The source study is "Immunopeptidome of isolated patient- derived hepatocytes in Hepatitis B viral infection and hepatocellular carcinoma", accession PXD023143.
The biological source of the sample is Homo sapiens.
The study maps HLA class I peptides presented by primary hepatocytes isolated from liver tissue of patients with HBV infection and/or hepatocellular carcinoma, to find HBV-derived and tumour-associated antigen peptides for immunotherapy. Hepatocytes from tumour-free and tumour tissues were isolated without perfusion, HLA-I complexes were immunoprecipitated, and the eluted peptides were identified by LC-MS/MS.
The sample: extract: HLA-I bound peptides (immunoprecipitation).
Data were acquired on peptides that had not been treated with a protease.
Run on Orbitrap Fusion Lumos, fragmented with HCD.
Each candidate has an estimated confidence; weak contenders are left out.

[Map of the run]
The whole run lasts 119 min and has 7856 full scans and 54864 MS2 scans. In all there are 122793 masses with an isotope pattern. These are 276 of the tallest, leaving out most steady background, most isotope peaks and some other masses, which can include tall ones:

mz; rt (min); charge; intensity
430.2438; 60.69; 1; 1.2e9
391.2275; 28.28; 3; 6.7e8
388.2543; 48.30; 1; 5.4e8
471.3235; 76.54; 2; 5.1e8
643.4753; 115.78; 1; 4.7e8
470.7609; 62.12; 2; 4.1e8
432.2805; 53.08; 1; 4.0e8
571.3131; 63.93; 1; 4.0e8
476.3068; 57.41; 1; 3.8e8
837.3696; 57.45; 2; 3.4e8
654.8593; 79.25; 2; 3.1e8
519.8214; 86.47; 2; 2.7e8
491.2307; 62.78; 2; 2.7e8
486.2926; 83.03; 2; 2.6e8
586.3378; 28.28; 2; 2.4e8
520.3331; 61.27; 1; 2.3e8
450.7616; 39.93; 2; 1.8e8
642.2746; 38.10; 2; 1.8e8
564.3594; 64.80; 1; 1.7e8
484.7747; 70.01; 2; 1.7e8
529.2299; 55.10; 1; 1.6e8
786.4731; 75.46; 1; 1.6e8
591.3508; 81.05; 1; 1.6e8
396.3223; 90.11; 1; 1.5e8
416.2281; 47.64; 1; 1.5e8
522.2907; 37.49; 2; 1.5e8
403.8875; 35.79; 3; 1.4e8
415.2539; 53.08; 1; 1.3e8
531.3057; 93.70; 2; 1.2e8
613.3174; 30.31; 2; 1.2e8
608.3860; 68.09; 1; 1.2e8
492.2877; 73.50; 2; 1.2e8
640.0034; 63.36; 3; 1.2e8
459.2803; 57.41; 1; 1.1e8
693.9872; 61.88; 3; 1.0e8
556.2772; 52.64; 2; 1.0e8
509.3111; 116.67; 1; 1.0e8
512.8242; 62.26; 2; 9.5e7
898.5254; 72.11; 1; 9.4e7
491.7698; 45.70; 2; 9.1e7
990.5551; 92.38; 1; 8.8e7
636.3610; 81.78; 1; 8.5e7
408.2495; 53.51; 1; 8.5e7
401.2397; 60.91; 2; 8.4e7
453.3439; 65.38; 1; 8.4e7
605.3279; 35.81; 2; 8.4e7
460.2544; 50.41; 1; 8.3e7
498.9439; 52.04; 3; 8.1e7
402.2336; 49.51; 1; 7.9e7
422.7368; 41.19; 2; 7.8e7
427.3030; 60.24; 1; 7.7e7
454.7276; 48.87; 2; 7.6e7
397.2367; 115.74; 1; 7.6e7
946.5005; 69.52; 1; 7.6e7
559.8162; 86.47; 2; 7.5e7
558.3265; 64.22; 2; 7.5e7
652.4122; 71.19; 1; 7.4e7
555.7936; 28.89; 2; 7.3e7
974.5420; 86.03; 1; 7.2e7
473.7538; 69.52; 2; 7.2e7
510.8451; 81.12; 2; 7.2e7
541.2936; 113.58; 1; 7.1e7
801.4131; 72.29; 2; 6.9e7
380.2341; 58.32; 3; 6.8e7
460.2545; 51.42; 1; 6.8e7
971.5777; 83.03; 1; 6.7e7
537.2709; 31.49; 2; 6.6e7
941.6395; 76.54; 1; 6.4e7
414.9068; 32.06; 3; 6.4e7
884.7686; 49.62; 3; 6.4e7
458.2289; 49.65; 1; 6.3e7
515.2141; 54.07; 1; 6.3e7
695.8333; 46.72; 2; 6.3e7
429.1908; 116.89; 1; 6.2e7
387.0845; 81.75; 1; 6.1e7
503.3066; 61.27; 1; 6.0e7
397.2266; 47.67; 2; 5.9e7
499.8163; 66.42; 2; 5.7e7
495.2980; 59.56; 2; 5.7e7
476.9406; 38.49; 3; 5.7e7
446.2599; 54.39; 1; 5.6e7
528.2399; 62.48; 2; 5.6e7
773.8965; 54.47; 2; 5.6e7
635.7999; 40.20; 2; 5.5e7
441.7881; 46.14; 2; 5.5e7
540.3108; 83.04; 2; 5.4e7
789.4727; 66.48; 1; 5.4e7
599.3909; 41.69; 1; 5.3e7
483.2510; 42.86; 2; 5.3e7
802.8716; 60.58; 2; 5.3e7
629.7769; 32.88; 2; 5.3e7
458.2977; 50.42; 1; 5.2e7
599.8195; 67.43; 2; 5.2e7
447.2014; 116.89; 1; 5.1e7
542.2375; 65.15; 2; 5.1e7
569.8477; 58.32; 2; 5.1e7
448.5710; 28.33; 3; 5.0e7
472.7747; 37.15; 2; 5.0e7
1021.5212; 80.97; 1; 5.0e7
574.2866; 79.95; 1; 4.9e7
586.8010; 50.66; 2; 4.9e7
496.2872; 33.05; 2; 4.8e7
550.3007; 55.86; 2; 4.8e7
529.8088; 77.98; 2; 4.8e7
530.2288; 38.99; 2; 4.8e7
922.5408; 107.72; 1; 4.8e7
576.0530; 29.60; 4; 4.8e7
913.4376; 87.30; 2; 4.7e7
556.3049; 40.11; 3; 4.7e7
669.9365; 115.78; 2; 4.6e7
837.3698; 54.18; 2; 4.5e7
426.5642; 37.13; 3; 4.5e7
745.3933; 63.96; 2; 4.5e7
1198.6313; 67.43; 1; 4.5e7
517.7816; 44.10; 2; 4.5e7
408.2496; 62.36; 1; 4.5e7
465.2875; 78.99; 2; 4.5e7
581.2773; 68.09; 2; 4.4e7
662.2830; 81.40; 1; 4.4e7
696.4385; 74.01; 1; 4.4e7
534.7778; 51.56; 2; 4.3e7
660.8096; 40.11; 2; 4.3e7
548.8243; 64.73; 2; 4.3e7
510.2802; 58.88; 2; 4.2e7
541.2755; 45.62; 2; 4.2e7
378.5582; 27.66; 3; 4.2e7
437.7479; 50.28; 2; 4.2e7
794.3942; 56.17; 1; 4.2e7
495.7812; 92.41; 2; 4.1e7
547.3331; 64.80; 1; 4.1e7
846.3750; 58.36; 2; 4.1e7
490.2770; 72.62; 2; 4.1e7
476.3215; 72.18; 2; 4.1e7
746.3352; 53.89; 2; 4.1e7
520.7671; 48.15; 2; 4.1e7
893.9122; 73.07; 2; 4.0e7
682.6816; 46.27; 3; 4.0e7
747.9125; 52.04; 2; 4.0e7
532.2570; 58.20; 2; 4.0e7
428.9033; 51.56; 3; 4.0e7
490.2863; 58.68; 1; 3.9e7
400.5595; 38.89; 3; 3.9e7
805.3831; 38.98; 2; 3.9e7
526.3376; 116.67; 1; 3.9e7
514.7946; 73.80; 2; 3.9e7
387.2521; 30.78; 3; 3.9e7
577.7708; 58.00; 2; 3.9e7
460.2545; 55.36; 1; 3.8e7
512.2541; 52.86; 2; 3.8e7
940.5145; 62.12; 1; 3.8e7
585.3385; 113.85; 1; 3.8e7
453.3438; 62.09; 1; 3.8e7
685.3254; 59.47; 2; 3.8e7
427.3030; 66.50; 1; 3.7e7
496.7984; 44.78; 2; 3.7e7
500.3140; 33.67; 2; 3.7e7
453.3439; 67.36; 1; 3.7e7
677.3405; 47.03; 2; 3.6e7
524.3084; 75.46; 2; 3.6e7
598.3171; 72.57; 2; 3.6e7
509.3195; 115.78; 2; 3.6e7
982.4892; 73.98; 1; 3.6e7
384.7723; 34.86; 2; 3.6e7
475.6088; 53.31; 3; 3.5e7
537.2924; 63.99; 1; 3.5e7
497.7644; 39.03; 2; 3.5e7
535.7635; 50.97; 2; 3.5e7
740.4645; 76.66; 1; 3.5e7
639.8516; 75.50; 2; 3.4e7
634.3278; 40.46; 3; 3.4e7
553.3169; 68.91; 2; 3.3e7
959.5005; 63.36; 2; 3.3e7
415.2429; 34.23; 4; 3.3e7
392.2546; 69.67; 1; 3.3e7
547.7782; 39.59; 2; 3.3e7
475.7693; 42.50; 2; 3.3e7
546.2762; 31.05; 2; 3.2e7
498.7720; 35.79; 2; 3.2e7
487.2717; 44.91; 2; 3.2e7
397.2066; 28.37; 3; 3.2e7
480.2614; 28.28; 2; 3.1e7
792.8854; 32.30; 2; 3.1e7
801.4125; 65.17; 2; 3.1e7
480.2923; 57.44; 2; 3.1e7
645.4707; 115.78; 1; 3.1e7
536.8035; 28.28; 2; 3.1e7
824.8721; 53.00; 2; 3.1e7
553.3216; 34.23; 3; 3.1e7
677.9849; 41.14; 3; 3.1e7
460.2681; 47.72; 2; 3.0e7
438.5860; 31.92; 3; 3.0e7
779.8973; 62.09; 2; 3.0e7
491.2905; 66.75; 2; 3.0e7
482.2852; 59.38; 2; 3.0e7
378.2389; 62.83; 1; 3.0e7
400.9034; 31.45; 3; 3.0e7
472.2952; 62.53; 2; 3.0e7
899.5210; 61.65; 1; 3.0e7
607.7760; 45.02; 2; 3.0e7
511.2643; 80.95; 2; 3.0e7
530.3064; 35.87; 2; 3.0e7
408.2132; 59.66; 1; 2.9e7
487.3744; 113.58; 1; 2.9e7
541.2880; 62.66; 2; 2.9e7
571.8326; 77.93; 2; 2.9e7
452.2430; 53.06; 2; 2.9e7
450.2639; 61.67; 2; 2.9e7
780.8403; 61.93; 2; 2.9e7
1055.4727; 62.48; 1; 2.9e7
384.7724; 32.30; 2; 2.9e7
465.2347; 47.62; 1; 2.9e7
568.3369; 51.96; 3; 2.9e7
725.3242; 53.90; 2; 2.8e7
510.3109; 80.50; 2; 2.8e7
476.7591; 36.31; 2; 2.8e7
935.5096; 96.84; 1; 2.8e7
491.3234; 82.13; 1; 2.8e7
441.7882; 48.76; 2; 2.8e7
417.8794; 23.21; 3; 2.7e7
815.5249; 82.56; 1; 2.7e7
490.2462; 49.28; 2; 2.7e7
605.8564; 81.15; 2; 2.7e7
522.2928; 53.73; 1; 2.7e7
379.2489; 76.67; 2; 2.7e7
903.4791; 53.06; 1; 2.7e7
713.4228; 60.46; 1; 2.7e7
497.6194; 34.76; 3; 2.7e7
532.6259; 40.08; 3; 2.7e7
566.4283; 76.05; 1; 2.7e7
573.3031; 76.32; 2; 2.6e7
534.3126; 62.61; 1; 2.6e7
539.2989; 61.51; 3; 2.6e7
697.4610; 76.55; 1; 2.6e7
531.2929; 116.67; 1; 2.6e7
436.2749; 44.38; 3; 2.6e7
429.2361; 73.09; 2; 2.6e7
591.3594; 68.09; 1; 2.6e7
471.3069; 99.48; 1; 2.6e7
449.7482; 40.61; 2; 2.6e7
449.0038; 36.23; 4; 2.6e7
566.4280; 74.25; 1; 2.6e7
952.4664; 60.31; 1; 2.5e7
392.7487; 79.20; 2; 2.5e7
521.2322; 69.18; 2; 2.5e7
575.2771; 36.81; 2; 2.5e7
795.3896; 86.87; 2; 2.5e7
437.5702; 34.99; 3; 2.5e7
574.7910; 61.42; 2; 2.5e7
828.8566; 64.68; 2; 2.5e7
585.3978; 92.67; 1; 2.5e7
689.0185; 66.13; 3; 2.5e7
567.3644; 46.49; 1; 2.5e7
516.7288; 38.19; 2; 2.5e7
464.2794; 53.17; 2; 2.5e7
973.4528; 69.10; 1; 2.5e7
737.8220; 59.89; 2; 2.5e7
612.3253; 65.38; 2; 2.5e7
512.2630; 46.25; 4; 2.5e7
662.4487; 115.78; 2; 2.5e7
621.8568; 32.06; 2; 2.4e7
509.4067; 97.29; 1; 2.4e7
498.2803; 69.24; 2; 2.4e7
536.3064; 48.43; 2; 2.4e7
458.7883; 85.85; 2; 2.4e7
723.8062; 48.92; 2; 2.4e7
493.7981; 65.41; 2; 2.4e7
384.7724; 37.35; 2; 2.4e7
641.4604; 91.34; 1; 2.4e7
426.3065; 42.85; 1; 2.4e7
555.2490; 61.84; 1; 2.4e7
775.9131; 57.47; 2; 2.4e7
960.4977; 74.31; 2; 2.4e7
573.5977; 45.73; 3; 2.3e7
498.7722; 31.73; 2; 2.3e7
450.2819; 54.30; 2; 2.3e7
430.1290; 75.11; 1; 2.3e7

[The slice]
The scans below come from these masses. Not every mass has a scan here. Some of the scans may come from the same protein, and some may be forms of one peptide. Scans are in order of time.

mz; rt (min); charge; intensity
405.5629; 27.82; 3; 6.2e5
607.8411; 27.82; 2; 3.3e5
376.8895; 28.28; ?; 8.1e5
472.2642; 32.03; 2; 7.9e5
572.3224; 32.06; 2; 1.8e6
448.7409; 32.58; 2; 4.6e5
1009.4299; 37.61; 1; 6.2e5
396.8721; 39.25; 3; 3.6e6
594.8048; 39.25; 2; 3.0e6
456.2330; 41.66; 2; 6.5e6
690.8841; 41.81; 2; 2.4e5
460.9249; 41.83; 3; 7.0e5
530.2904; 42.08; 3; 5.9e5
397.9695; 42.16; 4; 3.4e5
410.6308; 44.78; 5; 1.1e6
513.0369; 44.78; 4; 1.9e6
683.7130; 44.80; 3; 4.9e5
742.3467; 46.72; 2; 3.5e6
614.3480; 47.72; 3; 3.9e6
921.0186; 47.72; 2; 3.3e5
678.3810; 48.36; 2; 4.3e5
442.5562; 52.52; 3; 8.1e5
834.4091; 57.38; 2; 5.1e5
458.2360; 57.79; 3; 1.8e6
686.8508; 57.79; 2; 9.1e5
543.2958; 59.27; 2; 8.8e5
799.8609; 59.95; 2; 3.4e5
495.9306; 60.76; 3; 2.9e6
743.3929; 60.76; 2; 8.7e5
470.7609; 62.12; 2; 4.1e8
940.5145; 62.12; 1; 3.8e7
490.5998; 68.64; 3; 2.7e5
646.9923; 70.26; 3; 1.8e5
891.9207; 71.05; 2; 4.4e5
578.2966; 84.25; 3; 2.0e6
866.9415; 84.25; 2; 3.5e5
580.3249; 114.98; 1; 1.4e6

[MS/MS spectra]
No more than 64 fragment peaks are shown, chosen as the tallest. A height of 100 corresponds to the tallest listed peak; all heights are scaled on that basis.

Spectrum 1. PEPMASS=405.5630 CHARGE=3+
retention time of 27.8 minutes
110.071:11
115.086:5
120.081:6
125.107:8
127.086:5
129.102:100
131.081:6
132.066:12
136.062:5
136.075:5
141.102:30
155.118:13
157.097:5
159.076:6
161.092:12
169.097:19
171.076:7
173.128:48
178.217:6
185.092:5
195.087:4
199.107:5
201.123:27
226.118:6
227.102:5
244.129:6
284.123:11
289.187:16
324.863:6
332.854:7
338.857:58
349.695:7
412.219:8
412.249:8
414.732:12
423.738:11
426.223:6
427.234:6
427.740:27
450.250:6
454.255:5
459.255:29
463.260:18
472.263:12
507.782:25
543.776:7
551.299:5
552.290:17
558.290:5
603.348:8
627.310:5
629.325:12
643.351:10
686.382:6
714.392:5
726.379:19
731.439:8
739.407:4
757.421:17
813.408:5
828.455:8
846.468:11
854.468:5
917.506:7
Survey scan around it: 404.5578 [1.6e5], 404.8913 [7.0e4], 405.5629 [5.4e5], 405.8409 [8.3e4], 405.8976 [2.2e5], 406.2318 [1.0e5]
Matched peaks:
  161.092 y_2
  289.187 y_3
  603.348 y_6
  731.439 y_7
  846.468 y_8
  423.738 y_8²⁺
  917.506 y_9
  459.255 y_9²⁺
  507.782 y_10²⁺
  338.857 y_10³⁺
  551.299 y_11²⁺
  201.123 b_2
  828.455 y_8-H2O
  414.732 y_8-H2O²⁺
  450.250 y_9-H2O²⁺
  173.128 a_2
  284.123 int PAD
  412.219 int PADK
  627.310 int PADKTN
Suggested sequence: LSPADKTNVKAA
Probability: 99%
From: Hemoglobin subunit alpha (HBA1, P69905) (or a close relative)

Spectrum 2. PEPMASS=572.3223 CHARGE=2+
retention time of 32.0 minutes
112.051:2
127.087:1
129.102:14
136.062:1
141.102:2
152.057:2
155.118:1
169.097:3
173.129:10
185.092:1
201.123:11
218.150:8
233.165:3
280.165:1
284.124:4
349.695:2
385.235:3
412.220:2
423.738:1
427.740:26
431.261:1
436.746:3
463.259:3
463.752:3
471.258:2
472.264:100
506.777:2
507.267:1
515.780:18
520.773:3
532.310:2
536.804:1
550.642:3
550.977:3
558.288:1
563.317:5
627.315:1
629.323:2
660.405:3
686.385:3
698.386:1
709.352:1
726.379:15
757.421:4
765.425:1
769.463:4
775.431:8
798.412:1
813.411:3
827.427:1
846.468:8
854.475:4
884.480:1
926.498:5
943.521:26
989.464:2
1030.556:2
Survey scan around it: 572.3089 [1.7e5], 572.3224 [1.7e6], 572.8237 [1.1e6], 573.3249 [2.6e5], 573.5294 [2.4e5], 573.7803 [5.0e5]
Against scan 1, this peptide measures about 71.04 Da lighter. The peaks in common include that scan's b_2. Shifted by that mass: scan 1's y_3 to 218.150 (y_2 here), y_6 to 532.310 (y_5 here), y_7 to 660.405 (y_6 here), y_8 to 775.431 (y_7 here), y_9 to 846.468 (y_8 here).
Matched peaks:
  218.150 y_2
  431.261 y_4
  532.310 y_5
  660.405 y_6
  775.431 y_7
  846.468 y_8
  423.738 y_8²⁺
  943.521 y_9
  472.264 y_9²⁺
  1030.556 y_10
  515.780 y_10²⁺
  201.123 b_2
  827.427 b_8
  926.498 b_9
  463.752 b_9²⁺
  757.421 y_7-H2O
  463.259 y_9-H2O²⁺
  506.777 y_10-H2O²⁺
  507.267 y_10-NH3²⁺
  280.165 b_3-H2O
  173.129 a_2
  563.317 p-H2O²⁺
  141.102 int PA-CO
  169.097 int PA
  185.092 int SP
  284.124 int PAD
  412.220 int PADK
  627.315 int PADKTN
Suggested sequence: LSPADKTNVKA
Probability: 99%
From: Hemoglobin subunit alpha (HBA1, P69905) (or a close relative)

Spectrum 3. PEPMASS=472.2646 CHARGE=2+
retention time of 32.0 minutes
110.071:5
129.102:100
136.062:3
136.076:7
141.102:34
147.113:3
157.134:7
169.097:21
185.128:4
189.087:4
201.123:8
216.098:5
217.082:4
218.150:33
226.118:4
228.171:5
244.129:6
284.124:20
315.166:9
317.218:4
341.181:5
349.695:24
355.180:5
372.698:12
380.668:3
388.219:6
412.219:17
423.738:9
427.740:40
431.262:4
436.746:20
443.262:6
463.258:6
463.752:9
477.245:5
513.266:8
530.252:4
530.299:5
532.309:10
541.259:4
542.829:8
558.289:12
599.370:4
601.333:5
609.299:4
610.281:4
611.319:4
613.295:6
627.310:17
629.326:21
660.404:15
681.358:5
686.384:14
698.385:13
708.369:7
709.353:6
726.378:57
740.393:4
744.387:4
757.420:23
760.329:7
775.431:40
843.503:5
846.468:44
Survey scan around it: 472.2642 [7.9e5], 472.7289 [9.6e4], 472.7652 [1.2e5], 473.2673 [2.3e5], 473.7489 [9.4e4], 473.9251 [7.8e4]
Compared with scan 2, this peptide measures about 200.12 Da lighter. The peaks in common include that scan's y_2, y_4, y_5, y_6, y_7, y_8 and y_8²⁺. Moved by the same mass: scan 2's b_8 to 627.310 (b_6 here), b_9 to 726.378 (b_7 here).
Matched peaks:
  218.150 y_2
  317.218 y_3
  431.262 y_4
  532.309 y_5
  660.404 y_6
  775.431 y_7
  388.219 y_7²⁺
  846.468 y_8
  423.738 y_8²⁺
  169.097 b_2
  284.124 b_3
  412.219 b_4
  513.266 b_5
  627.310 b_6
  726.378 b_7
  427.740 b_8²⁺
  201.123 y_2-NH3
  757.420 y_7-H2O
  609.299 b_6-H2O
  610.281 b_6-NH3
  708.369 b_7-H2O
  709.353 b_7-NH3
  355.180 b_7-NH3²⁺
  141.102 a_2
  698.385 a_7
  463.258 p-H2O²⁺
  463.752 p-NH3²⁺
  216.098 int TN
  228.171 int VK
  244.129 int DK
  315.166 int ADK
  443.262 int KTNV
Suggested sequence: PADKTNVKA
Probability: 99%
From: Hemoglobin subunit alpha (HBA1, P69905) (or a close relative)

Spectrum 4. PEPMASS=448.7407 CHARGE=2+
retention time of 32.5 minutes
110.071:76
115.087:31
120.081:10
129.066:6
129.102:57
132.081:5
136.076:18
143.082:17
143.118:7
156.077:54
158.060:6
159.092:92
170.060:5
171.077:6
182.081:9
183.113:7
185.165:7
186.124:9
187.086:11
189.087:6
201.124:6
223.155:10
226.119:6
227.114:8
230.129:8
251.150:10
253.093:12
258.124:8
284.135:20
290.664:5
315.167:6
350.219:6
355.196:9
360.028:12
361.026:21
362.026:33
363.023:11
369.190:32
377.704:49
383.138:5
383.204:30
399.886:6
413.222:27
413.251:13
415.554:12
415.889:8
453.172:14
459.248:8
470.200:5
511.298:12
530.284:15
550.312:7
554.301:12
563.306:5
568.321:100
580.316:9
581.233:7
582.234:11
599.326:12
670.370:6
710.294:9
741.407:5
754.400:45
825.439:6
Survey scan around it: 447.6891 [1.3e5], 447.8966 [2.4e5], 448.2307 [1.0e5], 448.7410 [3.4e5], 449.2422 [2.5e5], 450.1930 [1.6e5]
Matched peaks:
  156.077 y_1
  227.114 y_2
  284.135 y_3
  383.204 y_4
  511.298 y_5
  568.321 y_6
  754.400 y_7
  377.704 y_7²⁺
  825.439 y_8
  413.222 y_8²⁺
  143.082 b_2
  670.370 b_7
  741.407 b_8
  369.190 y_7-NH3²⁺
  115.087 a_2
  129.066 int GA
  186.124 int GK
  230.129 int AW-CO
  258.124 int AW
  110.071 Imm-H
  159.092 Imm-W
Suggested sequence: AAWGKVGAH
Probability: 99%
From: Hemoglobin subunit alpha (HBA1, P69905) (or a close relative)

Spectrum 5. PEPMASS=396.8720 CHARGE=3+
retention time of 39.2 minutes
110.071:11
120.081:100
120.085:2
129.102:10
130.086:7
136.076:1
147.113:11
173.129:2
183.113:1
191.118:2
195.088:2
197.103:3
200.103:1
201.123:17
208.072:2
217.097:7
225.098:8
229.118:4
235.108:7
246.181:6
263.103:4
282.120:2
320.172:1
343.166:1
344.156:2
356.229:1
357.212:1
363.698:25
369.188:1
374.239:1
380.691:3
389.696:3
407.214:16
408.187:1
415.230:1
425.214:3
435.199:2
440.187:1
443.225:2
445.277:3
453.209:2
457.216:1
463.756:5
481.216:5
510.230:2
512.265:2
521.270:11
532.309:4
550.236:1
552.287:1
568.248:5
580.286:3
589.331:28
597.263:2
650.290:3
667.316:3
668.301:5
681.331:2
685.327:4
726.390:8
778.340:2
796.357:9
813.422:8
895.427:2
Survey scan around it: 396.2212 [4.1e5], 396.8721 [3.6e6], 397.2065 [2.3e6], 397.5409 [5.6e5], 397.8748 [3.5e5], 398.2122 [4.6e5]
Matched peaks:
  147.113 y_1
  246.181 y_2
  374.239 y_3
  445.277 y_4
  532.309 y_5
  589.331 y_6
  726.390 y_7
  363.698 y_7²⁺
  813.422 y_8
  407.214 y_8²⁺
  463.756 y_9²⁺
  521.270 y_10²⁺
  263.103 b_2
  408.187 b_8²⁺
  129.102 y_1-H2O
  130.086 y_1-NH3
  356.229 y_3-H2O
  357.212 y_3-NH3
  512.265 y_10-H2O²⁺
  235.108 a_2
  173.129 int LS-CO
  183.113 int LS-H2O
  195.088 int HG
  197.103 int SH-CO
  200.103 int AQ
  201.123 int LS
  225.098 int SH
  229.118 int DL
  282.120 int SHG
  344.156 int GSAQ
  453.209 int DLSH
  110.071 Imm-H
  120.081 Imm-F
Suggested sequence: FDLSHGSAQVK
Probability: 99%
From: Hemoglobin subunit alpha (HBA1, P69905) (or a close relative)

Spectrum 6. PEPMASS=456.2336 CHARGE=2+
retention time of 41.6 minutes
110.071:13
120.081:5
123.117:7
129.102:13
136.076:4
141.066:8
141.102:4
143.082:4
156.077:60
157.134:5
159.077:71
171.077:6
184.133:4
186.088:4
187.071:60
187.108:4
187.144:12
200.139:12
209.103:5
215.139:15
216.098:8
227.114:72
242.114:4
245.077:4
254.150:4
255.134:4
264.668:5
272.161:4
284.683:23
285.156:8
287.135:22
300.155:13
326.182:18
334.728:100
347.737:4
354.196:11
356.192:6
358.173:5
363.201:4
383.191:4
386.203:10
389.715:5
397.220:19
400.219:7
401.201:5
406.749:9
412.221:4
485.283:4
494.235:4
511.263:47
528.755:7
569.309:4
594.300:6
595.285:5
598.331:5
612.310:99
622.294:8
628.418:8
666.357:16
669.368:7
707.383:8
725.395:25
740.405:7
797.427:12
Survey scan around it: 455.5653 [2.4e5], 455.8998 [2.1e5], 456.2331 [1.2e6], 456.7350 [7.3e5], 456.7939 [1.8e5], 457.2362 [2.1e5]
Matched peaks:
  156.077 y_1
  227.114 y_2
  326.182 y_3
  397.220 y_4
  511.263 y_5
  612.310 y_6
  725.395 y_7
  363.201 y_7²⁺
  187.071 b_2
  300.155 b_3
  401.201 b_4
  209.103 y_2-H2O
  494.235 y_5-NH3
  594.300 y_6-H2O
  595.285 y_6-NH3
  707.383 y_7-H2O
  354.196 y_7-H2O²⁺
  389.715 y_8-H2O²⁺
  383.191 b_4-H2O
  159.077 a_2
  272.161 a_3
  186.088 int NA
  187.144 int LT-CO
  215.139 int LT
  216.098 int TN
  285.156 int NAV
  287.135 int TNA
  356.192 int NAVA
  386.203 int TNAV
  400.219 int ALTN
  110.071 Imm-H
Suggested sequence: DALTNAVAH
Probability: 99%
From: Hemoglobin subunit alpha (HBA1, P69905) (or a close relative)

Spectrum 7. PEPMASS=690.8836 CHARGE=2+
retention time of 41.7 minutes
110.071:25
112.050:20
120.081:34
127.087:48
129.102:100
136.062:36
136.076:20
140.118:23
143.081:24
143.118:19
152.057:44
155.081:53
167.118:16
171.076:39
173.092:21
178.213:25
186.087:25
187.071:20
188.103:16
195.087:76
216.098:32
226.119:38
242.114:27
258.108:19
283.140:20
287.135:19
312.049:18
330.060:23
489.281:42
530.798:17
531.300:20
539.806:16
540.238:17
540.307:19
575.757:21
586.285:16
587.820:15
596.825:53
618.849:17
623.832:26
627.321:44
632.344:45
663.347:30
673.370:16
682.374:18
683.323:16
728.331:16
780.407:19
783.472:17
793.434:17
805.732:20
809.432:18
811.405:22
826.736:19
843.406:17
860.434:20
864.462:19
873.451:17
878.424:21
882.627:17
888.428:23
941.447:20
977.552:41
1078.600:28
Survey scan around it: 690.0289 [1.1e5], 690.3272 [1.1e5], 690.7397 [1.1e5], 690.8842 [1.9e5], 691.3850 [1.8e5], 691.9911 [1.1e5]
Matched peaks:
  195.087 b_2
  793.434 b_8
  864.462 b_9
  977.552 b_10
  489.281 b_10²⁺
  1078.600 b_11
  539.806 b_11²⁺
  596.825 b_12²⁺
  632.344 b_13²⁺
  530.798 b_11-H2O²⁺
  587.820 b_12-H2O²⁺
  623.832 b_13-NH3²⁺
  682.374 p-NH3²⁺
  258.108 int ADA
  287.135 int TNA
  110.071 Imm-H
  531.300 b_11-H2O²⁺ iso1
  540.307 b_11²⁺ iso1
Suggested sequence: GHGKKVADALTNAV
Probability: 99%
From: Hemoglobin subunit alpha (HBA1, P69905) (or a close relative)

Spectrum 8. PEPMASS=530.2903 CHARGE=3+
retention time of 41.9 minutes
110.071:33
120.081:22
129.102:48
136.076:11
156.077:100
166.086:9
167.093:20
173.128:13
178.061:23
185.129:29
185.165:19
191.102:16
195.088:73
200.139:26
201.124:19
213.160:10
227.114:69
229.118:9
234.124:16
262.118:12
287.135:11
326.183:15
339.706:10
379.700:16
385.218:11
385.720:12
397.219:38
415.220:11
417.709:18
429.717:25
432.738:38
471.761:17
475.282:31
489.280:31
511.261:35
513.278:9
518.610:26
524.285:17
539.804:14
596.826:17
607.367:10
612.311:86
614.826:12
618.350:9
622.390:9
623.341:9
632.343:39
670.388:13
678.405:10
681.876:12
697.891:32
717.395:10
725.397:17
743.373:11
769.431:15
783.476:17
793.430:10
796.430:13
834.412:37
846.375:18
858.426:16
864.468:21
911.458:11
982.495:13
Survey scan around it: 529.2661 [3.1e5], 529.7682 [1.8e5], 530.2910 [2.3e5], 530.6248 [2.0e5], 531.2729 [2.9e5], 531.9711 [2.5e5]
Against scan 7, this peptide measures about 208.10 Da heavier. The peaks in common include scan 7's b_2, b_8, b_9, b_10²⁺, b_11²⁺, b_12²⁺ and b_13²⁺.
Matched peaks:
  156.077 y_1
  227.114 y_2
  326.183 y_3
  397.219 y_4
  511.261 y_5
  612.311 y_6
  725.397 y_7
  796.430 y_8
  911.458 y_9
  982.495 y_10
  697.891 y_14²⁺
  195.088 b_2
  607.367 b_6
  678.405 b_7
  339.706 b_7²⁺
  793.430 b_8
  864.468 b_9
  432.738 b_9²⁺
  489.280 b_10²⁺
  539.804 b_11²⁺
  596.826 b_12²⁺
  632.343 b_13²⁺
  681.876 b_14²⁺
  717.395 b_15²⁺
  623.341 b_13-H2O²⁺
  167.093 a_2
  524.285 p-H2O³⁺
  185.129 int AL
  287.135 int TNA
  110.071 Imm-H
Suggested sequence: GHGKKVADALTNAVAH
Probability: 99%
From: Hemoglobin subunit alpha (HBA1, P69905) (or a close relative)

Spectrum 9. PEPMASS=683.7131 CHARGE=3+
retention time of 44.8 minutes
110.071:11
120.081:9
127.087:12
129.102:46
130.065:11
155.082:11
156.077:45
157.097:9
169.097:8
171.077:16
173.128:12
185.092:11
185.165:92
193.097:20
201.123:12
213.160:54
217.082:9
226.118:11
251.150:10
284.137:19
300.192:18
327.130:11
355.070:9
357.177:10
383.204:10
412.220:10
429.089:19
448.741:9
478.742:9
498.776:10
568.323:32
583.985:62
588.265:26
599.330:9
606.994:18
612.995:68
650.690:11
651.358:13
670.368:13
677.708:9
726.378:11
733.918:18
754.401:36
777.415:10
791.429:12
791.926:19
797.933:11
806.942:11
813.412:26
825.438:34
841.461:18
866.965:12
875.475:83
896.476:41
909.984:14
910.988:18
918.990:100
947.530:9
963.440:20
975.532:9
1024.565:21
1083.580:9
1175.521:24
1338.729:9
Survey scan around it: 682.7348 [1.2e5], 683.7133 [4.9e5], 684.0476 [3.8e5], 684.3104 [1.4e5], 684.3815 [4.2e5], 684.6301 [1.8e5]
Relative to scan 4, this peptide measures about 1152.65 Da heavier. The peaks in common include that scan's y_1, y_3, y_4, y_6, y_7 and y_8.
Matched peaks:
  156.077 y_1
  284.137 y_3
  383.204 y_4
  568.323 y_6
  754.401 y_7
  825.438 y_8
  896.476 y_9
  448.741 y_9²⁺
  1024.565 y_10
  1338.729 y_13
  733.918 y_14²⁺
  791.429 y_15²⁺
  875.475 y_17²⁺
  583.985 y_17³⁺
  918.990 y_18²⁺
  612.995 y_18³⁺
  975.532 y_19²⁺
  650.690 y_19³⁺
  213.160 b_2
  300.192 b_3
  947.530 b_19²⁺
  866.965 y_17-NH3²⁺
  909.984 y_18-H2O²⁺
  185.165 a_2
  677.708 p-H2O³⁺
  129.102 int VG-CO
  157.097 int VG
  169.097 int PA
  173.128 int LS-CO
  185.092 int SP
  201.123 int LS
  412.220 int PADK
  110.071 Imm-H
  791.926 y_15²⁺ iso1
Suggested sequence: VLSPADKTNVKAAWGKVGAH
Probability: 99%
From: Hemoglobin subunit alpha (HBA1, P69905) (or a close relative)

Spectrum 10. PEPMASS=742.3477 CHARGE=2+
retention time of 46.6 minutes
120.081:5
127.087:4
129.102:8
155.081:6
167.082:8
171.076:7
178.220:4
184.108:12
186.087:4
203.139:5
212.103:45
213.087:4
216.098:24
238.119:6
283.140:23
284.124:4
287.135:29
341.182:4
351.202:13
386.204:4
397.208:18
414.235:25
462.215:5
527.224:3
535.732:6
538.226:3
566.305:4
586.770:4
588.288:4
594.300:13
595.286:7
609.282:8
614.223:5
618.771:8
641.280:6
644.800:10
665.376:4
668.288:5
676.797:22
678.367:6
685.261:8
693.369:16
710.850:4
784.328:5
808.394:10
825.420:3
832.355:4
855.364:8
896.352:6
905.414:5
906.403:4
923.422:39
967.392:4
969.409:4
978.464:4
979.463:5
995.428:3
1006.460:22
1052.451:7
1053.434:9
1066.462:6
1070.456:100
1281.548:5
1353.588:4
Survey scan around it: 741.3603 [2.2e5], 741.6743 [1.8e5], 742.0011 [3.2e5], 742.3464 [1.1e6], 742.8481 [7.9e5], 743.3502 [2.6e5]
Matched peaks:
  203.139 y_2
  414.235 y_4
  216.098 b_2
  287.135 b_3
  386.204 b_4
  594.300 b_6
  693.369 b_7
  808.394 b_8
  923.422 b_9
  462.215 b_9²⁺
  1070.456 b_10
  535.732 b_10²⁺
  1281.548 b_12
  641.280 b_12²⁺
  676.797 b_13²⁺
  397.208 y_4-NH3
  905.414 b_9-H2O
  906.403 b_9-NH3
  1006.460 b_10-CH4SO
  1052.451 b_10-H2O
  1053.434 b_10-NH3
  527.224 b_10-NH3²⁺
  668.288 b_13-NH3²⁺
  566.305 a_6
  665.376 a_7
  184.108 int PN-CO
  186.087 int NA
  212.103 int PN
  283.140 int PNA
Suggested sequence: TNAVAHVDDM(ox)PNAL
Probability: 99%
From: Hemoglobin subunit alpha (HBA1, P69905) (or a close relative)

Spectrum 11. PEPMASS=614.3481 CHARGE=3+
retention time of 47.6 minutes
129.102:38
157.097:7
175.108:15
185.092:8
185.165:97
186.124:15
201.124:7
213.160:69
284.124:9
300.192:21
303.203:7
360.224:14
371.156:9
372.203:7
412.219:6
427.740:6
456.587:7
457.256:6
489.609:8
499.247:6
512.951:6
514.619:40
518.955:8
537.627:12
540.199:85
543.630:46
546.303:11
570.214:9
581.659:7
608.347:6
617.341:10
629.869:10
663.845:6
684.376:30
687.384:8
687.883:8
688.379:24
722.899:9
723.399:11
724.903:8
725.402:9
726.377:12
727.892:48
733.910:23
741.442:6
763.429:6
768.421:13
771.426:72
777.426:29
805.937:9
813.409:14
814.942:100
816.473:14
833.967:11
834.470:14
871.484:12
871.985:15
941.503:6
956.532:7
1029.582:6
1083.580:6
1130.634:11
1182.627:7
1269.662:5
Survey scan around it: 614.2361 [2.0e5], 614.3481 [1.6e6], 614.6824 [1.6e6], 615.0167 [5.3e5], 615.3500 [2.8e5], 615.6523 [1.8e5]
Relative to scan 9, this peptide measures about 208.10 Da lighter. Shared peaks include that scan's b_2 and b_3. Shifted by that mass: scan 9's y_4 to 175.108 (y_2 here), y_6 to 360.224 (y_4 here), y_7 to 546.303 (y_5 here), y_8 to 617.341 (y_6 here), y_9 to 688.379 (y_7 here).
Matched peaks:
  175.108 y_2
  303.203 y_3
  360.224 y_4
  546.303 y_5
  617.341 y_6
  688.379 y_7
  816.473 y_8
  1029.582 y_10
  1130.634 y_11
  629.869 y_12²⁺
  687.384 y_13²⁺
  722.899 y_14²⁺
  771.426 y_15²⁺
  514.619 y_15³⁺
  814.942 y_16²⁺
  543.630 y_16³⁺
  871.484 y_17²⁺
  213.160 b_2
  300.192 b_3
  833.967 b_16²⁺
  157.097 y_2-H2O
  805.937 y_16-H2O²⁺
  185.165 a_2
  608.347 p-H2O³⁺
  185.092 int SP
  186.124 int GK
  201.124 int LS
  284.124 int PAD
  371.156 int SPAD
  372.203 int WGK
  412.219 int PADK
  457.256 int KAAW
  687.883 y_13²⁺ iso1
  723.399 y_14²⁺ iso1
  834.470 b_16²⁺ iso1
  871.985 y_17²⁺ iso1
Suggested sequence: VLSPADKTNVKAAWGKVG
Probability: 99%
From: Hemoglobin subunit alpha (HBA1, P69905) (or a close relative)

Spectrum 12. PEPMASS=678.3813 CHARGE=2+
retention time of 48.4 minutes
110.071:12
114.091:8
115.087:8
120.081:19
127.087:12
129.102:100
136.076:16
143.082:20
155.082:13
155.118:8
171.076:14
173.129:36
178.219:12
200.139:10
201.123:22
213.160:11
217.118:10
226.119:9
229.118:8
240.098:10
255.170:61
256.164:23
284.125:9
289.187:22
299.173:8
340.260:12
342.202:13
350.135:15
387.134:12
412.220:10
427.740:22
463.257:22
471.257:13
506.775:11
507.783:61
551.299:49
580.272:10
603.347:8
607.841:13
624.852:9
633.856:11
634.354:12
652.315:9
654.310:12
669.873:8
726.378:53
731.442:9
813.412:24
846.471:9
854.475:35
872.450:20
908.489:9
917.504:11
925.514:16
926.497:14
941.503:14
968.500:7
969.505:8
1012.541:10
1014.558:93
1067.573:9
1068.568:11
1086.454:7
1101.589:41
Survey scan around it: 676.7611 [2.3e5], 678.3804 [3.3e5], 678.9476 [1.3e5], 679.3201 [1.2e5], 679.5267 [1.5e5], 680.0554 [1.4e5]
Compared with scan 1, the neutral mass is about 141.08 Da heavier. Recurring here: that scan's y_3, y_6, y_7, y_8, y_9, y_10²⁺ and y_11²⁺. Shifted by that mass: that scan's b_2 to 342.202 (b_3 here).
Matched peaks:
  289.187 y_3
  603.347 y_6
  731.442 y_7
  846.471 y_8
  917.504 y_9
  1014.558 y_10
  507.783 y_10²⁺
  1101.589 y_11
  551.299 y_11²⁺
  607.841 y_12²⁺
  255.170 b_2
  342.202 b_3
  427.740 b_8²⁺
  968.500 b_9
  1067.573 b_10
  633.856 b_12²⁺
  143.082 y_2-H2O
  624.852 b_12-H2O²⁺
  114.091 a_1
  669.873 p-NH3²⁺
  173.129 int LS-CO
  200.139 int KA
  201.123 int LS
  284.125 int PAD
  412.220 int PADK
  634.354 b_12²⁺ iso1
  969.505 b_9 iso1
  1068.568 b_10 iso1
Suggested sequence: (ac)-VLSPADKTNVKAA
Probability: 99%
From: Hemoglobin subunit alpha (HBA1, P69905) (or a close relative)

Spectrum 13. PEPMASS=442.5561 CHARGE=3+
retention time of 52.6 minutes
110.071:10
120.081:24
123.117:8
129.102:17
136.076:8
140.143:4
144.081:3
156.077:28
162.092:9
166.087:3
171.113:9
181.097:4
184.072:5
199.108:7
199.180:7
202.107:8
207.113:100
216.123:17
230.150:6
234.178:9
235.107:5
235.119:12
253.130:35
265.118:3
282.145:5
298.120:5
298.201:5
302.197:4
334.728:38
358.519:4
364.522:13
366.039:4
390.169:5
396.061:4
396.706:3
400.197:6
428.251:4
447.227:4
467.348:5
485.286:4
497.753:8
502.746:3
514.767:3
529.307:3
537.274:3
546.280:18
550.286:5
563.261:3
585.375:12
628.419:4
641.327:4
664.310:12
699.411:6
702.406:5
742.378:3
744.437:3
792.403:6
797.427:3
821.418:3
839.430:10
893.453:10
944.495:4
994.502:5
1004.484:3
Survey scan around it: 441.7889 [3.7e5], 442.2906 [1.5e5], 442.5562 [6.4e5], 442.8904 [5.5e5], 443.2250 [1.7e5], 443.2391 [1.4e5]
Matched peaks:
  156.077 y_1
  253.130 y_2
  400.197 y_3
  563.261 y_4
  664.310 y_5
  792.403 y_6
  396.706 y_6²⁺
  893.453 y_7
  447.227 y_7²⁺
  994.502 y_8
  497.753 y_8²⁺
  546.280 y_9²⁺
  364.522 y_9³⁺
  235.107 b_2
  537.274 b_9²⁺
  235.119 y_2-H2O
  207.113 a_2
  171.113 int PT-CO
  181.097 int PT-H2O
  199.108 int PT
  230.150 int TK
  265.118 int TY
  428.251 int PTTK
  110.071 Imm-H
  120.081 Imm-F
  136.076 Imm-Y
Suggested sequence: SFPTTKTYFPH
Probability: 99%
From: Hemoglobin subunit alpha (HBA1, P69905) (or a close relative)

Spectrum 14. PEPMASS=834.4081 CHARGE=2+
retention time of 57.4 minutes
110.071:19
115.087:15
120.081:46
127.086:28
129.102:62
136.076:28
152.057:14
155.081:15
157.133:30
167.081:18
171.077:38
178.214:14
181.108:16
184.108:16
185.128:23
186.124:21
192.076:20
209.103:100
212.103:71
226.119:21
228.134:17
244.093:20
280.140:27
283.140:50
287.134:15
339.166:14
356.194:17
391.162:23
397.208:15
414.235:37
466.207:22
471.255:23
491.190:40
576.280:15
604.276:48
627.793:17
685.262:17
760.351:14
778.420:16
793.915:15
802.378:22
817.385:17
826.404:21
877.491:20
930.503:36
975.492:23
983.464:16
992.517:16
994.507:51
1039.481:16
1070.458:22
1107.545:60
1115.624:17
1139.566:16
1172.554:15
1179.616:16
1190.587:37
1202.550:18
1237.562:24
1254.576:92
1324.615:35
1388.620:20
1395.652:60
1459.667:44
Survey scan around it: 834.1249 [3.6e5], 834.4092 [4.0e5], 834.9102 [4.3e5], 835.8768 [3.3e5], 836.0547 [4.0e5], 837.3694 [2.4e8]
Compared with scan 10, this peptide measures about 184.12 Da heavier. The peaks in common include scan 10's y_4. Moved by the same mass: that scan's b_3 to 471.255 (b_5 here), b_6 to 778.420 (b_8 here), b_7 to 877.491 (b_9 here), b_8 to 992.517 (b_10 here), b_9 to 1107.545 (b_11 here).
Matched peaks:
  414.235 y_4
  185.128 b_2
  471.255 b_5
  778.420 b_8
  877.491 b_9
  992.517 b_10
  1107.545 b_11
  1254.576 b_12
  627.793 b_12²⁺
  397.208 y_4-NH3
  975.492 b_10-NH3
  1190.587 b_12-CH4SO
  1237.562 b_12-NH3
  760.351 b_15-NH3²⁺
  157.133 a_2
  283.140 int PNA
  287.134 int TNA
  356.194 int NAVA
  110.071 Imm-H
Suggested sequence: ALTNAVAHVDDM(ox)PNAL
Probability: 90%
From: Hemoglobin subunit alpha (HBA1, P69905) (or a close relative)

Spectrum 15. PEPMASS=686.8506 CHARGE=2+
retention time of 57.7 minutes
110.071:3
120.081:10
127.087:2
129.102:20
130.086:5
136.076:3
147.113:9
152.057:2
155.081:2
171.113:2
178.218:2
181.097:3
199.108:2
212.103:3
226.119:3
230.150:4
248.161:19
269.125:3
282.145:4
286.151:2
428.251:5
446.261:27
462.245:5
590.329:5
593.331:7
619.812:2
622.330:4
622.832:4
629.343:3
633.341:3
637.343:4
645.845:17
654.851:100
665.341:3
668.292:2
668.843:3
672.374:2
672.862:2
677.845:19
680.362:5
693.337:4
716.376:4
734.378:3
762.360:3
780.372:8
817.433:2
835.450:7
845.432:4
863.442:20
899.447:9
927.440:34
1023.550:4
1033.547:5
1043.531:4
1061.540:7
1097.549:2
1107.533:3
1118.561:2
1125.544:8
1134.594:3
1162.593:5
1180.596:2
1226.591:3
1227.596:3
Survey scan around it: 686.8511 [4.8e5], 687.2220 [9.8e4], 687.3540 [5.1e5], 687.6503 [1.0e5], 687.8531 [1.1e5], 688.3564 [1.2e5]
Matched peaks:
  147.113 y_1
  248.161 y_2
  446.261 y_4
  593.331 y_5
  680.362 y_6
  622.330 y_10²⁺
  286.151 b_2
  693.337 b_5
  780.372 b_6
  927.440 b_7
  1125.544 b_9
  1226.591 b_10
  129.102 y_1-H2O
  130.086 y_1-NH3
  230.150 y_2-H2O
  428.251 y_4-H2O
  462.245 y_8-NH3²⁺
  1023.550 y_9-CH4SO
  590.329 y_10-CH4SO²⁺
  269.125 b_2-NH3
  629.343 b_5-CH4SO
  716.376 b_6-CH4SO
  762.360 b_6-H2O
  863.442 b_7-CH4SO
  1061.540 b_9-CH4SO
  1107.533 b_9-H2O
  1162.593 b_10-CH4SO
  665.341 a_5
  899.447 a_7
  1097.549 a_9
  654.851 p-CH4SO²⁺
  677.845 p-H2O²⁺
  120.081 Imm-F
  622.832 y_10²⁺ iso1
  1227.596 b_10 iso1
Suggested sequence: ERM(ox)FLSFPTTK
Probability: 99%
From: Hemoglobin subunit alpha (HBA1, P69905) (or a close relative)

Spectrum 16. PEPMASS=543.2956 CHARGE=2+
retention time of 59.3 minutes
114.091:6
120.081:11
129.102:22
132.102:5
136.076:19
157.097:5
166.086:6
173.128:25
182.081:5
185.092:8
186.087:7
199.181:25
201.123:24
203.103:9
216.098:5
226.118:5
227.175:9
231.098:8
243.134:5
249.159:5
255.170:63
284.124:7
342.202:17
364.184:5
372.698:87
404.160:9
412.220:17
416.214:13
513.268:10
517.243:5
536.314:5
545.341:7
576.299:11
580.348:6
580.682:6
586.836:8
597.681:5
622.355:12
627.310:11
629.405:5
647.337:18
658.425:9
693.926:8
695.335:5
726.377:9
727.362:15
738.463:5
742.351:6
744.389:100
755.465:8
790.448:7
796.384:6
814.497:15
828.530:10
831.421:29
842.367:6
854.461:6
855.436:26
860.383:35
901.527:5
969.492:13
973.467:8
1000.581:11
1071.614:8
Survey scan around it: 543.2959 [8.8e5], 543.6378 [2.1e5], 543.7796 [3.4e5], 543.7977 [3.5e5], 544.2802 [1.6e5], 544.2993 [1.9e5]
Against scan 12, this peptide measures about 270.17 Da lighter. Shared peaks include that scan's b_2 and b_3. Shifted by that mass, divided by the ion's charge: scan 12's y_8 to 576.299 (y_5 here), y_9 to 647.337 (y_6 here), y_10 to 744.389 (y_7 here), y_10²⁺ to 372.698 (y_7²⁺ here), y_11 to 831.421 (y_8 here).
Matched peaks:
  576.299 y_5
  647.337 y_6
  744.389 y_7
  372.698 y_7²⁺
  831.421 y_8
  416.214 y_8²⁺
  255.170 b_2
  342.202 b_3
  854.461 b_8
  726.377 y_7-H2O
  727.362 y_7-NH3
  364.184 y_7-NH3²⁺
  114.091 a_1
  227.175 a_2
  157.097 int SP-CO
  173.128 int LS-CO
  185.092 int SP
  201.123 int LS
  216.098 int TN
  284.124 int PAD
  412.220 int PADK
  513.268 int PADKT
  627.310 int PADKTN
Suggested sequence: (ac)-VLSPADKTNV
Probability: 99%
From: Hemoglobin subunit alpha (HBA1, P69905) (or a close relative)
Likely co-fragmented peptide: LLDEVLHTM(ox), 2+, precursor 543.78. Ions: y_3 404.160, y_4 517.243, y_7 860.383, y_8 973.467

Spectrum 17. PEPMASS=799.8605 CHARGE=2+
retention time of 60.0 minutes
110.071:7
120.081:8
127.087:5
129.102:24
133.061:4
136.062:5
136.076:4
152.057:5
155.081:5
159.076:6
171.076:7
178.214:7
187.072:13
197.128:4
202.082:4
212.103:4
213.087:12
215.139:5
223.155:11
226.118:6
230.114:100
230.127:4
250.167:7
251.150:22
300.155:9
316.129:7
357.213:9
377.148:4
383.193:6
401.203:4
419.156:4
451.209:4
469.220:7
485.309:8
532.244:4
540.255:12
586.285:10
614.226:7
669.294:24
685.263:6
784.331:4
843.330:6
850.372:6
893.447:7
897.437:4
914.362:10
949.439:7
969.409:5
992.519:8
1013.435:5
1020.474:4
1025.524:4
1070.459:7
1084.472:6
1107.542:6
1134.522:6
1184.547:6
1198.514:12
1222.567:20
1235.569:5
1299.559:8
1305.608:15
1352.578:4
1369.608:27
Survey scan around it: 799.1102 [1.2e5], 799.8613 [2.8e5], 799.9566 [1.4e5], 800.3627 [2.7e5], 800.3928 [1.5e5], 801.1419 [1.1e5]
Compared with scan 6, this peptide measures about 687.25 Da heavier. The peaks in common include scan 6's b_2, b_3 and b_4. Moved by the same mass: that scan's y_1 to 843.330 (y_7 here), y_2 to 914.362 (y_8 here), y_3 to 1013.435 (y_9 here), y_4 to 1084.472 (y_10 here), y_5 to 1198.514 (y_11 here).
Matched peaks:
  133.061 y_1
  230.114 y_2
  377.148 y_3
  843.330 y_7
  914.362 y_8
  1013.435 y_9
  1084.472 y_10
  1198.514 y_11
  1299.559 y_12
  187.072 b_2
  300.155 b_3
  401.203 b_4
  586.285 b_6
  893.447 b_9
  992.519 b_10
  1107.542 b_11
  1222.567 b_12
  1369.608 b_13
  212.103 y_2-H2O
  213.087 y_2-NH3
  850.372 y_8-CH4SO
  949.439 y_9-CH4SO
  1020.474 y_10-CH4SO
  1134.522 y_11-CH4SO
  1235.569 y_12-CH4SO
  383.193 b_4-H2O
  1305.608 b_13-CH4SO
  1352.578 b_13-NH3
  159.076 a_2
  197.128 int LT-H2O
  215.139 int LT
  110.071 Imm-H
Suggested sequence: DALTNAVAHVDDM(ox)PN
Probability: 99%
From: Hemoglobin subunit alpha (HBA1, P69905) (or a close relative)

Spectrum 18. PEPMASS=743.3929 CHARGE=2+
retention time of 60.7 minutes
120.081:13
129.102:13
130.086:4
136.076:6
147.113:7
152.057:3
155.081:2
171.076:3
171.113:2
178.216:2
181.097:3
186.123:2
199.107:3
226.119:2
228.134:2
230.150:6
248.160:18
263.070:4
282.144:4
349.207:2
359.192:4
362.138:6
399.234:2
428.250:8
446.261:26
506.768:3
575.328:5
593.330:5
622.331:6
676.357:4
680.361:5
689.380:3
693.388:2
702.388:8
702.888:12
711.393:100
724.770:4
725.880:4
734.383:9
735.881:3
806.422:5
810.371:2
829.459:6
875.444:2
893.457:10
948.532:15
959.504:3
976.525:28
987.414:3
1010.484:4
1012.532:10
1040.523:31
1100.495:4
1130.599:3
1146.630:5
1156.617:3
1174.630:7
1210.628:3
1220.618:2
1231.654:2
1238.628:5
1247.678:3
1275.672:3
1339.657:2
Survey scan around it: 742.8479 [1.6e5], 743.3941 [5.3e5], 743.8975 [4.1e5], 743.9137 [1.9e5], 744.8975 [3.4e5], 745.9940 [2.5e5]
Relative to scan 15, this peptide measures about 113.08 Da heavier. The peaks in common include that scan's y_1, y_2, y_4, y_5, y_6 and y_10²⁺. Shifted by that mass: scan 15's b_2 to 399.234 (b_3 here), b_5 to 806.422 (b_6 here), b_6 to 893.457 (b_7 here), b_7 to 1040.523 (b_8 here), b_9 to 1238.628 (b_10 here).
Matched peaks:
  147.113 y_1
  248.160 y_2
  349.207 y_3
  446.261 y_4
  593.330 y_5
  680.361 y_6
  622.331 y_10²⁺
  399.234 b_3
  806.422 b_6
  893.457 b_7
  1040.523 b_8
  1238.628 b_10
  1339.657 b_11
  129.102 y_1-H2O
  130.086 y_1-NH3
  230.150 y_2-H2O
  428.250 y_4-H2O
  829.459 b_7-CH4SO
  875.444 b_7-H2O
  976.525 b_8-CH4SO
  1174.630 b_10-CH4SO
  1220.618 b_10-H2O
  1275.672 b_11-CH4SO
  1012.532 a_8
  1210.628 a_10
  711.393 p-CH4SO²⁺
  734.383 p-H2O²⁺
  120.081 Imm-F
Suggested sequence: LERM(ox)FLSFPTTK
Probability: 99%
From: Hemoglobin subunit alpha (HBA1, P69905) (or a close relative)

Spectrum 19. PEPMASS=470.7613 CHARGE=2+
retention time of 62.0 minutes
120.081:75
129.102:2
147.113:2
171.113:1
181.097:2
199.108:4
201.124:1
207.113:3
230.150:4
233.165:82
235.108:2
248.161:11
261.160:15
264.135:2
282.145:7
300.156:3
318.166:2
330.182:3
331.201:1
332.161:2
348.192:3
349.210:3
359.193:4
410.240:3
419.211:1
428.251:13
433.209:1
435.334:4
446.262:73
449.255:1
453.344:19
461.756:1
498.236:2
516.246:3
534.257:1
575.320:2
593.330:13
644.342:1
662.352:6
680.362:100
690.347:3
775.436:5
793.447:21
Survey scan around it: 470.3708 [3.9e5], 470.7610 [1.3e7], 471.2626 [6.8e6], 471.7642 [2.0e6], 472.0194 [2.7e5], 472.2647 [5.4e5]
Relative to scan 15, the neutral mass is about 432.18 Da lighter. The peaks in common include scan 15's y_1, y_2, y_4, y_5 and y_6. Shifted by that mass: scan 15's b_5 to 261.160 (b_2 here), b_6 to 348.192 (b_3 here).
Matched peaks:
  147.113 y_1
  248.161 y_2
  349.210 y_3
  446.262 y_4
  593.330 y_5
  680.362 y_6
  793.447 y_7
  261.160 b_2
  348.192 b_3
  129.102 y_1-H2O
  230.150 y_2-H2O
  331.201 y_3-H2O
  428.251 y_4-H2O
  575.320 y_5-H2O
  662.352 y_6-H2O
  775.436 y_7-H2O
  330.182 b_3-H2O
  233.165 a_2
  461.756 p-H2O²⁺
  171.113 int PT-CO
  181.097 int PT-H2O
  199.108 int PT
  201.124 int LS
  207.113 int SF-CO
  235.108 int SF
  282.145 int PTT-H2O
  300.156 int PTT
  332.161 int SFP
  433.209 int SFPT
  120.081 Imm-F
Suggested sequence: FLSFPTTK
Probability: 99%
From: Hemoglobin subunit alpha (HBA1, P69905) (or a close relative)

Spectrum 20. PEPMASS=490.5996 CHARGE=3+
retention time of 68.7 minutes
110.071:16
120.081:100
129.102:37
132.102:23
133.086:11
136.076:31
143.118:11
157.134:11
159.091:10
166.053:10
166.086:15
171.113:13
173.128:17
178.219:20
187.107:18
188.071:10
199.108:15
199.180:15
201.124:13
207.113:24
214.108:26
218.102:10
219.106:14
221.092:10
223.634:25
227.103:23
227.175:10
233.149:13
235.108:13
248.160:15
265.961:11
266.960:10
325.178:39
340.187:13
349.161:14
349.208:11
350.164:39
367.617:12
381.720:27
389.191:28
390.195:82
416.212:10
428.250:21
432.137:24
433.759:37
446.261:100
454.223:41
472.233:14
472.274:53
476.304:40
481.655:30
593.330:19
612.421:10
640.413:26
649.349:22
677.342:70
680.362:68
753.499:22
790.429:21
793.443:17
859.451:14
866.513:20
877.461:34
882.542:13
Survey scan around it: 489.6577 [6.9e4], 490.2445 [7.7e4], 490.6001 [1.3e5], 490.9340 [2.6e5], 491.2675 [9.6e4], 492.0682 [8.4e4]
Compared with scan 18, the neutral mass is about 15.99 Da lighter. Shared peaks include scan 18's y_2, y_3, y_4, y_5 and y_6. Moved by the same mass: scan 18's b_6 to 790.429, b_7 to 877.461.
Matched peaks:
  248.160 y_2
  349.208 y_3
  446.261 y_4
  223.634 y_4²⁺
  593.330 y_5
  680.362 y_6
  793.443 y_7
  677.342 b_5
  790.429 b_6
  877.461 b_7
  129.102 y_1-H2O
  428.250 y_4-H2O
  859.451 b_7-H2O
  649.349 a_5
  120.081 Imm-F
Suggested sequence: LERMFLSFPTTK
Probability: 99%
From: Hemoglobin subunit alpha (HBA1, P69905) (or a close relative)

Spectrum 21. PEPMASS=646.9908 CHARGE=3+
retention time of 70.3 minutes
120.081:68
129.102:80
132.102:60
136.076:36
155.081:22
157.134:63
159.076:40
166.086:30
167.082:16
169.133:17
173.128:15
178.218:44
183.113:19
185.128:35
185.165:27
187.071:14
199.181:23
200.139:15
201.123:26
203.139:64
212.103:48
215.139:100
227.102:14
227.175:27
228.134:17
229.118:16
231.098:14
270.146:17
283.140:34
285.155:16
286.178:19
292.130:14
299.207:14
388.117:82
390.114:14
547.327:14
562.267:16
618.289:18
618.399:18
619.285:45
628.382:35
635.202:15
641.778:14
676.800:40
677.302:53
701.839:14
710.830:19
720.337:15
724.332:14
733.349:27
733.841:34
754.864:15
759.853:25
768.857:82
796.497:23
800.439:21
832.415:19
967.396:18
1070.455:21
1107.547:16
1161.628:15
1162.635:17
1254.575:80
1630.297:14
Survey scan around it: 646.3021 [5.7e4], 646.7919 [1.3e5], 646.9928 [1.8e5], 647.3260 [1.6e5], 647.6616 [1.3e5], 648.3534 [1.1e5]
Relative to scan 14, the neutral mass is about 271.15 Da heavier. Recurring here: that scan's b_2, b_11 and b_12.
Matched peaks:
  132.102 y_1
  203.139 y_2
  832.415 y_8
  185.128 b_2
  286.178 b_3
  1107.547 b_11
  1254.575 b_12
  733.349 b_14²⁺
  768.857 b_15²⁺
  676.800 y_13-NH3²⁺
  619.285 b_12-NH3²⁺
  724.332 b_14-H2O²⁺
  759.853 b_15-H2O²⁺
  157.134 a_2
  283.140 int PNA
  285.155 int NAV
  677.302 y_13-NH3²⁺ iso1
Suggested sequence: ALTNAVAHVDDM(ox)PNALSAL
Probability: 90%
From: Hemoglobin subunit alpha (HBA1, P69905) (or a close relative)

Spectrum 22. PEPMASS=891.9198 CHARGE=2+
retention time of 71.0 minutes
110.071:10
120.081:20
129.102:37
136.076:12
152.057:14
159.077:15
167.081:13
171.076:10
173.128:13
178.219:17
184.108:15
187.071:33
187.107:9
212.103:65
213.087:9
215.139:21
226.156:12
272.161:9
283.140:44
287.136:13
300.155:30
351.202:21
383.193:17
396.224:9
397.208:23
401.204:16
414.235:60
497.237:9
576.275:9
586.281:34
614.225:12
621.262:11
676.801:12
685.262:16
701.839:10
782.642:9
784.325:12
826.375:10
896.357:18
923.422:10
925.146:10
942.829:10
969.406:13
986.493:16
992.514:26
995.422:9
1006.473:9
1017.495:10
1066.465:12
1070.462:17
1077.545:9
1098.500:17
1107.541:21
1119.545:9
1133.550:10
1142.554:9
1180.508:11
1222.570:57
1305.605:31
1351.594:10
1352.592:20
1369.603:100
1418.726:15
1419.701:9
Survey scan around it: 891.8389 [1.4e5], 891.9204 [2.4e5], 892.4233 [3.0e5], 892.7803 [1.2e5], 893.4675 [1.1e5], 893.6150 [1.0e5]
Against scan 14, the neutral mass is about 115.02 Da heavier. Recurring here: scan 14's y_4. Shifted by that mass: scan 14's b_2 to 300.155 (b_3 here), b_5 to 586.281 (b_6 here), b_9 to 992.514 (b_10 here), b_10 to 1107.541 (b_11 here), b_11 to 1222.570 (b_12 here).
Matched peaks:
  414.235 y_4
  187.071 b_2
  300.155 b_3
  401.204 b_4
  586.281 b_6
  992.514 b_10
  1107.541 b_11
  1222.570 b_12
  1369.603 b_13
  826.375 b_16²⁺
  396.224 y_4-H2O
  397.208 y_4-NH3
  383.193 b_4-H2O
  497.237 b_5-H2O
  1305.605 b_13-CH4SO
  1351.594 b_13-H2O
  159.077 a_2
  272.161 a_3
  184.108 int PN-CO
  212.103 int PN
  215.139 int LT
  283.140 int PNA
  287.136 int TNA
  110.071 Imm-H
Suggested sequence: DALTNAVAHVDDM(ox)PNAL
Probability: 99%
From: Hemoglobin subunit alpha (HBA1, P69905) (or a close relative)

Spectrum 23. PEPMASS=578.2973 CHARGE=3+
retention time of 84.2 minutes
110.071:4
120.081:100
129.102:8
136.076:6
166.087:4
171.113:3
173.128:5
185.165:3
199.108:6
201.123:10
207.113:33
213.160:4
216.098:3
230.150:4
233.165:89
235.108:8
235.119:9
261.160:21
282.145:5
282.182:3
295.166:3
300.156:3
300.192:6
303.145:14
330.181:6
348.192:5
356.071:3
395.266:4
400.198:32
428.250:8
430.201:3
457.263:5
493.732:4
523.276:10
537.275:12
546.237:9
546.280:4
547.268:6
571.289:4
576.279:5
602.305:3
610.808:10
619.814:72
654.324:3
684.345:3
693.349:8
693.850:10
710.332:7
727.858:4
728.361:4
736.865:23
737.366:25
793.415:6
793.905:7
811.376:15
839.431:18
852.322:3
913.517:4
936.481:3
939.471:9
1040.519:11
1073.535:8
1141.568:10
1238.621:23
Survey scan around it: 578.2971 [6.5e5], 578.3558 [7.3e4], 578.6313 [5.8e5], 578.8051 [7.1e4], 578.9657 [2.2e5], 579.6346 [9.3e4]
Against scan 19, this peptide measures about 792.36 Da heavier. Shared peaks include that scan's b_2 and b_3. Moved by the same mass: that scan's y_1 to 939.471 (y_7 here), y_2 to 1040.519 (y_8 here), y_3 to 1141.568 (y_9 here), y_4 to 1238.621 (y_10 here).
Matched peaks:
  166.087 y_1
  303.145 y_2
  400.198 y_3
  547.268 y_4
  710.332 y_5
  811.376 y_6
  939.471 y_7
  1040.519 y_8
  1141.568 y_9
  571.289 y_9²⁺
  1238.621 y_10
  619.814 y_10²⁺
  736.865 y_12²⁺
  261.160 b_2
  348.192 b_3
  610.808 y_10-H2O²⁺
  684.345 y_11-H2O²⁺
  727.858 y_12-H2O²⁺
  330.181 b_3-H2O
  233.165 a_2
  171.113 int PT-CO
  173.128 int LS-CO
  199.108 int PT
  201.123 int LS
  207.113 int SF-CO
  230.150 int TK
  235.108 int SF
  235.119 int PH
  282.145 int PTT-H2O
  300.156 int PTT
  428.250 int PTTK
  110.071 Imm-H
  120.081 Imm-F
  136.076 Imm-Y
  728.361 y_12-H2O²⁺ iso1
  737.366 y_12²⁺ iso1
Suggested sequence: FLSFPTTKTYFPHF
Probability: 99%
From: Hemoglobin subunit alpha (HBA1, P69905) (or a close relative)

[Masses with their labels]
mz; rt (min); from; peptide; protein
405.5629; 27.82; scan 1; LSPADKTNVKAA; HBA1 (or a close relative)
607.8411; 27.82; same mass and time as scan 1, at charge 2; LSPADKTNVKAA; HBA1 (or a close relative)
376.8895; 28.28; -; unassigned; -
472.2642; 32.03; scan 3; PADKTNVKA; HBA1 (or a close relative)
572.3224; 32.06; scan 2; LSPADKTNVKA; HBA1 (or a close relative)
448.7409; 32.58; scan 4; AAWGKVGAH; HBA1 (or a close relative)
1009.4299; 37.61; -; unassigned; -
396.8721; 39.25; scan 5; FDLSHGSAQVK; HBA1 (or a close relative)
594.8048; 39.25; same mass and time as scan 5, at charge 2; FDLSHGSAQVK; HBA1 (or a close relative)
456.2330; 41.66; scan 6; DALTNAVAH; HBA1 (or a close relative)
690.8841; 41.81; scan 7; GHGKKVADALTNAV; HBA1 (or a close relative)
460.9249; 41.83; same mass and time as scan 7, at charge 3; GHGKKVADALTNAV; HBA1 (or a close relative)
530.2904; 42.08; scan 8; GHGKKVADALTNAVAH; HBA1 (or a close relative)
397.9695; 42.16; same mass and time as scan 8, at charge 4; GHGKKVADALTNAVAH; HBA1 (or a close relative)
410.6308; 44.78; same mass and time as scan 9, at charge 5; VLSPADKTNVKAAWGKVGAH; HBA1 (or a close relative)
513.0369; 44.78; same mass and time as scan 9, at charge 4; VLSPADKTNVKAAWGKVGAH; HBA1 (or a close relative)
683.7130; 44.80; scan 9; VLSPADKTNVKAAWGKVGAH; HBA1 (or a close relative)
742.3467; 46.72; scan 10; TNAVAHVDDM(ox)PNAL; HBA1 (or a close relative)
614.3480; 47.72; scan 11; VLSPADKTNVKAAWGKVG; HBA1 (or a close relative)
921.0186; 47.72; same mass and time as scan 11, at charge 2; VLSPADKTNVKAAWGKVG; HBA1 (or a close relative)
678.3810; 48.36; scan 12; (ac)-VLSPADKTNVKAA; HBA1 (or a close relative)
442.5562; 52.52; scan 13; SFPTTKTYFPH; HBA1 (or a close relative)
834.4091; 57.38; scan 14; ALTNAVAHVDDM(ox)PNAL; HBA1 (or a close relative)
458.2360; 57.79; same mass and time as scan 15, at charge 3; ERM(ox)FLSFPTTK; HBA1 (or a close relative)
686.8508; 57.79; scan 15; ERM(ox)FLSFPTTK; HBA1 (or a close relative)
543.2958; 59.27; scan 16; (ac)-VLSPADKTNV; HBA1 (or a close relative)
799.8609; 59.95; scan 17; DALTNAVAHVDDM(ox)PN; HBA1 (or a close relative)
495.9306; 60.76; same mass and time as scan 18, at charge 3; LERM(ox)FLSFPTTK; HBA1 (or a close relative)
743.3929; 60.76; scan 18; LERM(ox)FLSFPTTK; HBA1 (or a close relative)
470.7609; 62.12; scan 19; FLSFPTTK; HBA1 (or a close relative)
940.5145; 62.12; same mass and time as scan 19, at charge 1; FLSFPTTK; HBA1 (or a close relative)
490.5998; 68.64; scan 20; LERMFLSFPTTK; HBA1 (or a close relative)
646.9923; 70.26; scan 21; ALTNAVAHVDDM(ox)PNALSAL; HBA1 (or a close relative)
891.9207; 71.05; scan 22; DALTNAVAHVDDM(ox)PNAL; HBA1 (or a close relative)
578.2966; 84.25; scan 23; FLSFPTTKTYFPHF; HBA1 (or a close relative)
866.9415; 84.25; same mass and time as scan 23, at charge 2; FLSFPTTKTYFPHF; HBA1 (or a close relative)
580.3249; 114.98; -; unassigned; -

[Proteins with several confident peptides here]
- Scans 1, 2, 3, 4, 5, 6, 7, 8, 9, 10, 11, 12, 13, 14, 15, 16, 17, 18, 19, 20, 21, 22 and 23: 22 peptides of Hemoglobin subunit alpha (HBA1, P69905). These scans cover residues 2-21 and 30-84 of its 142 residues.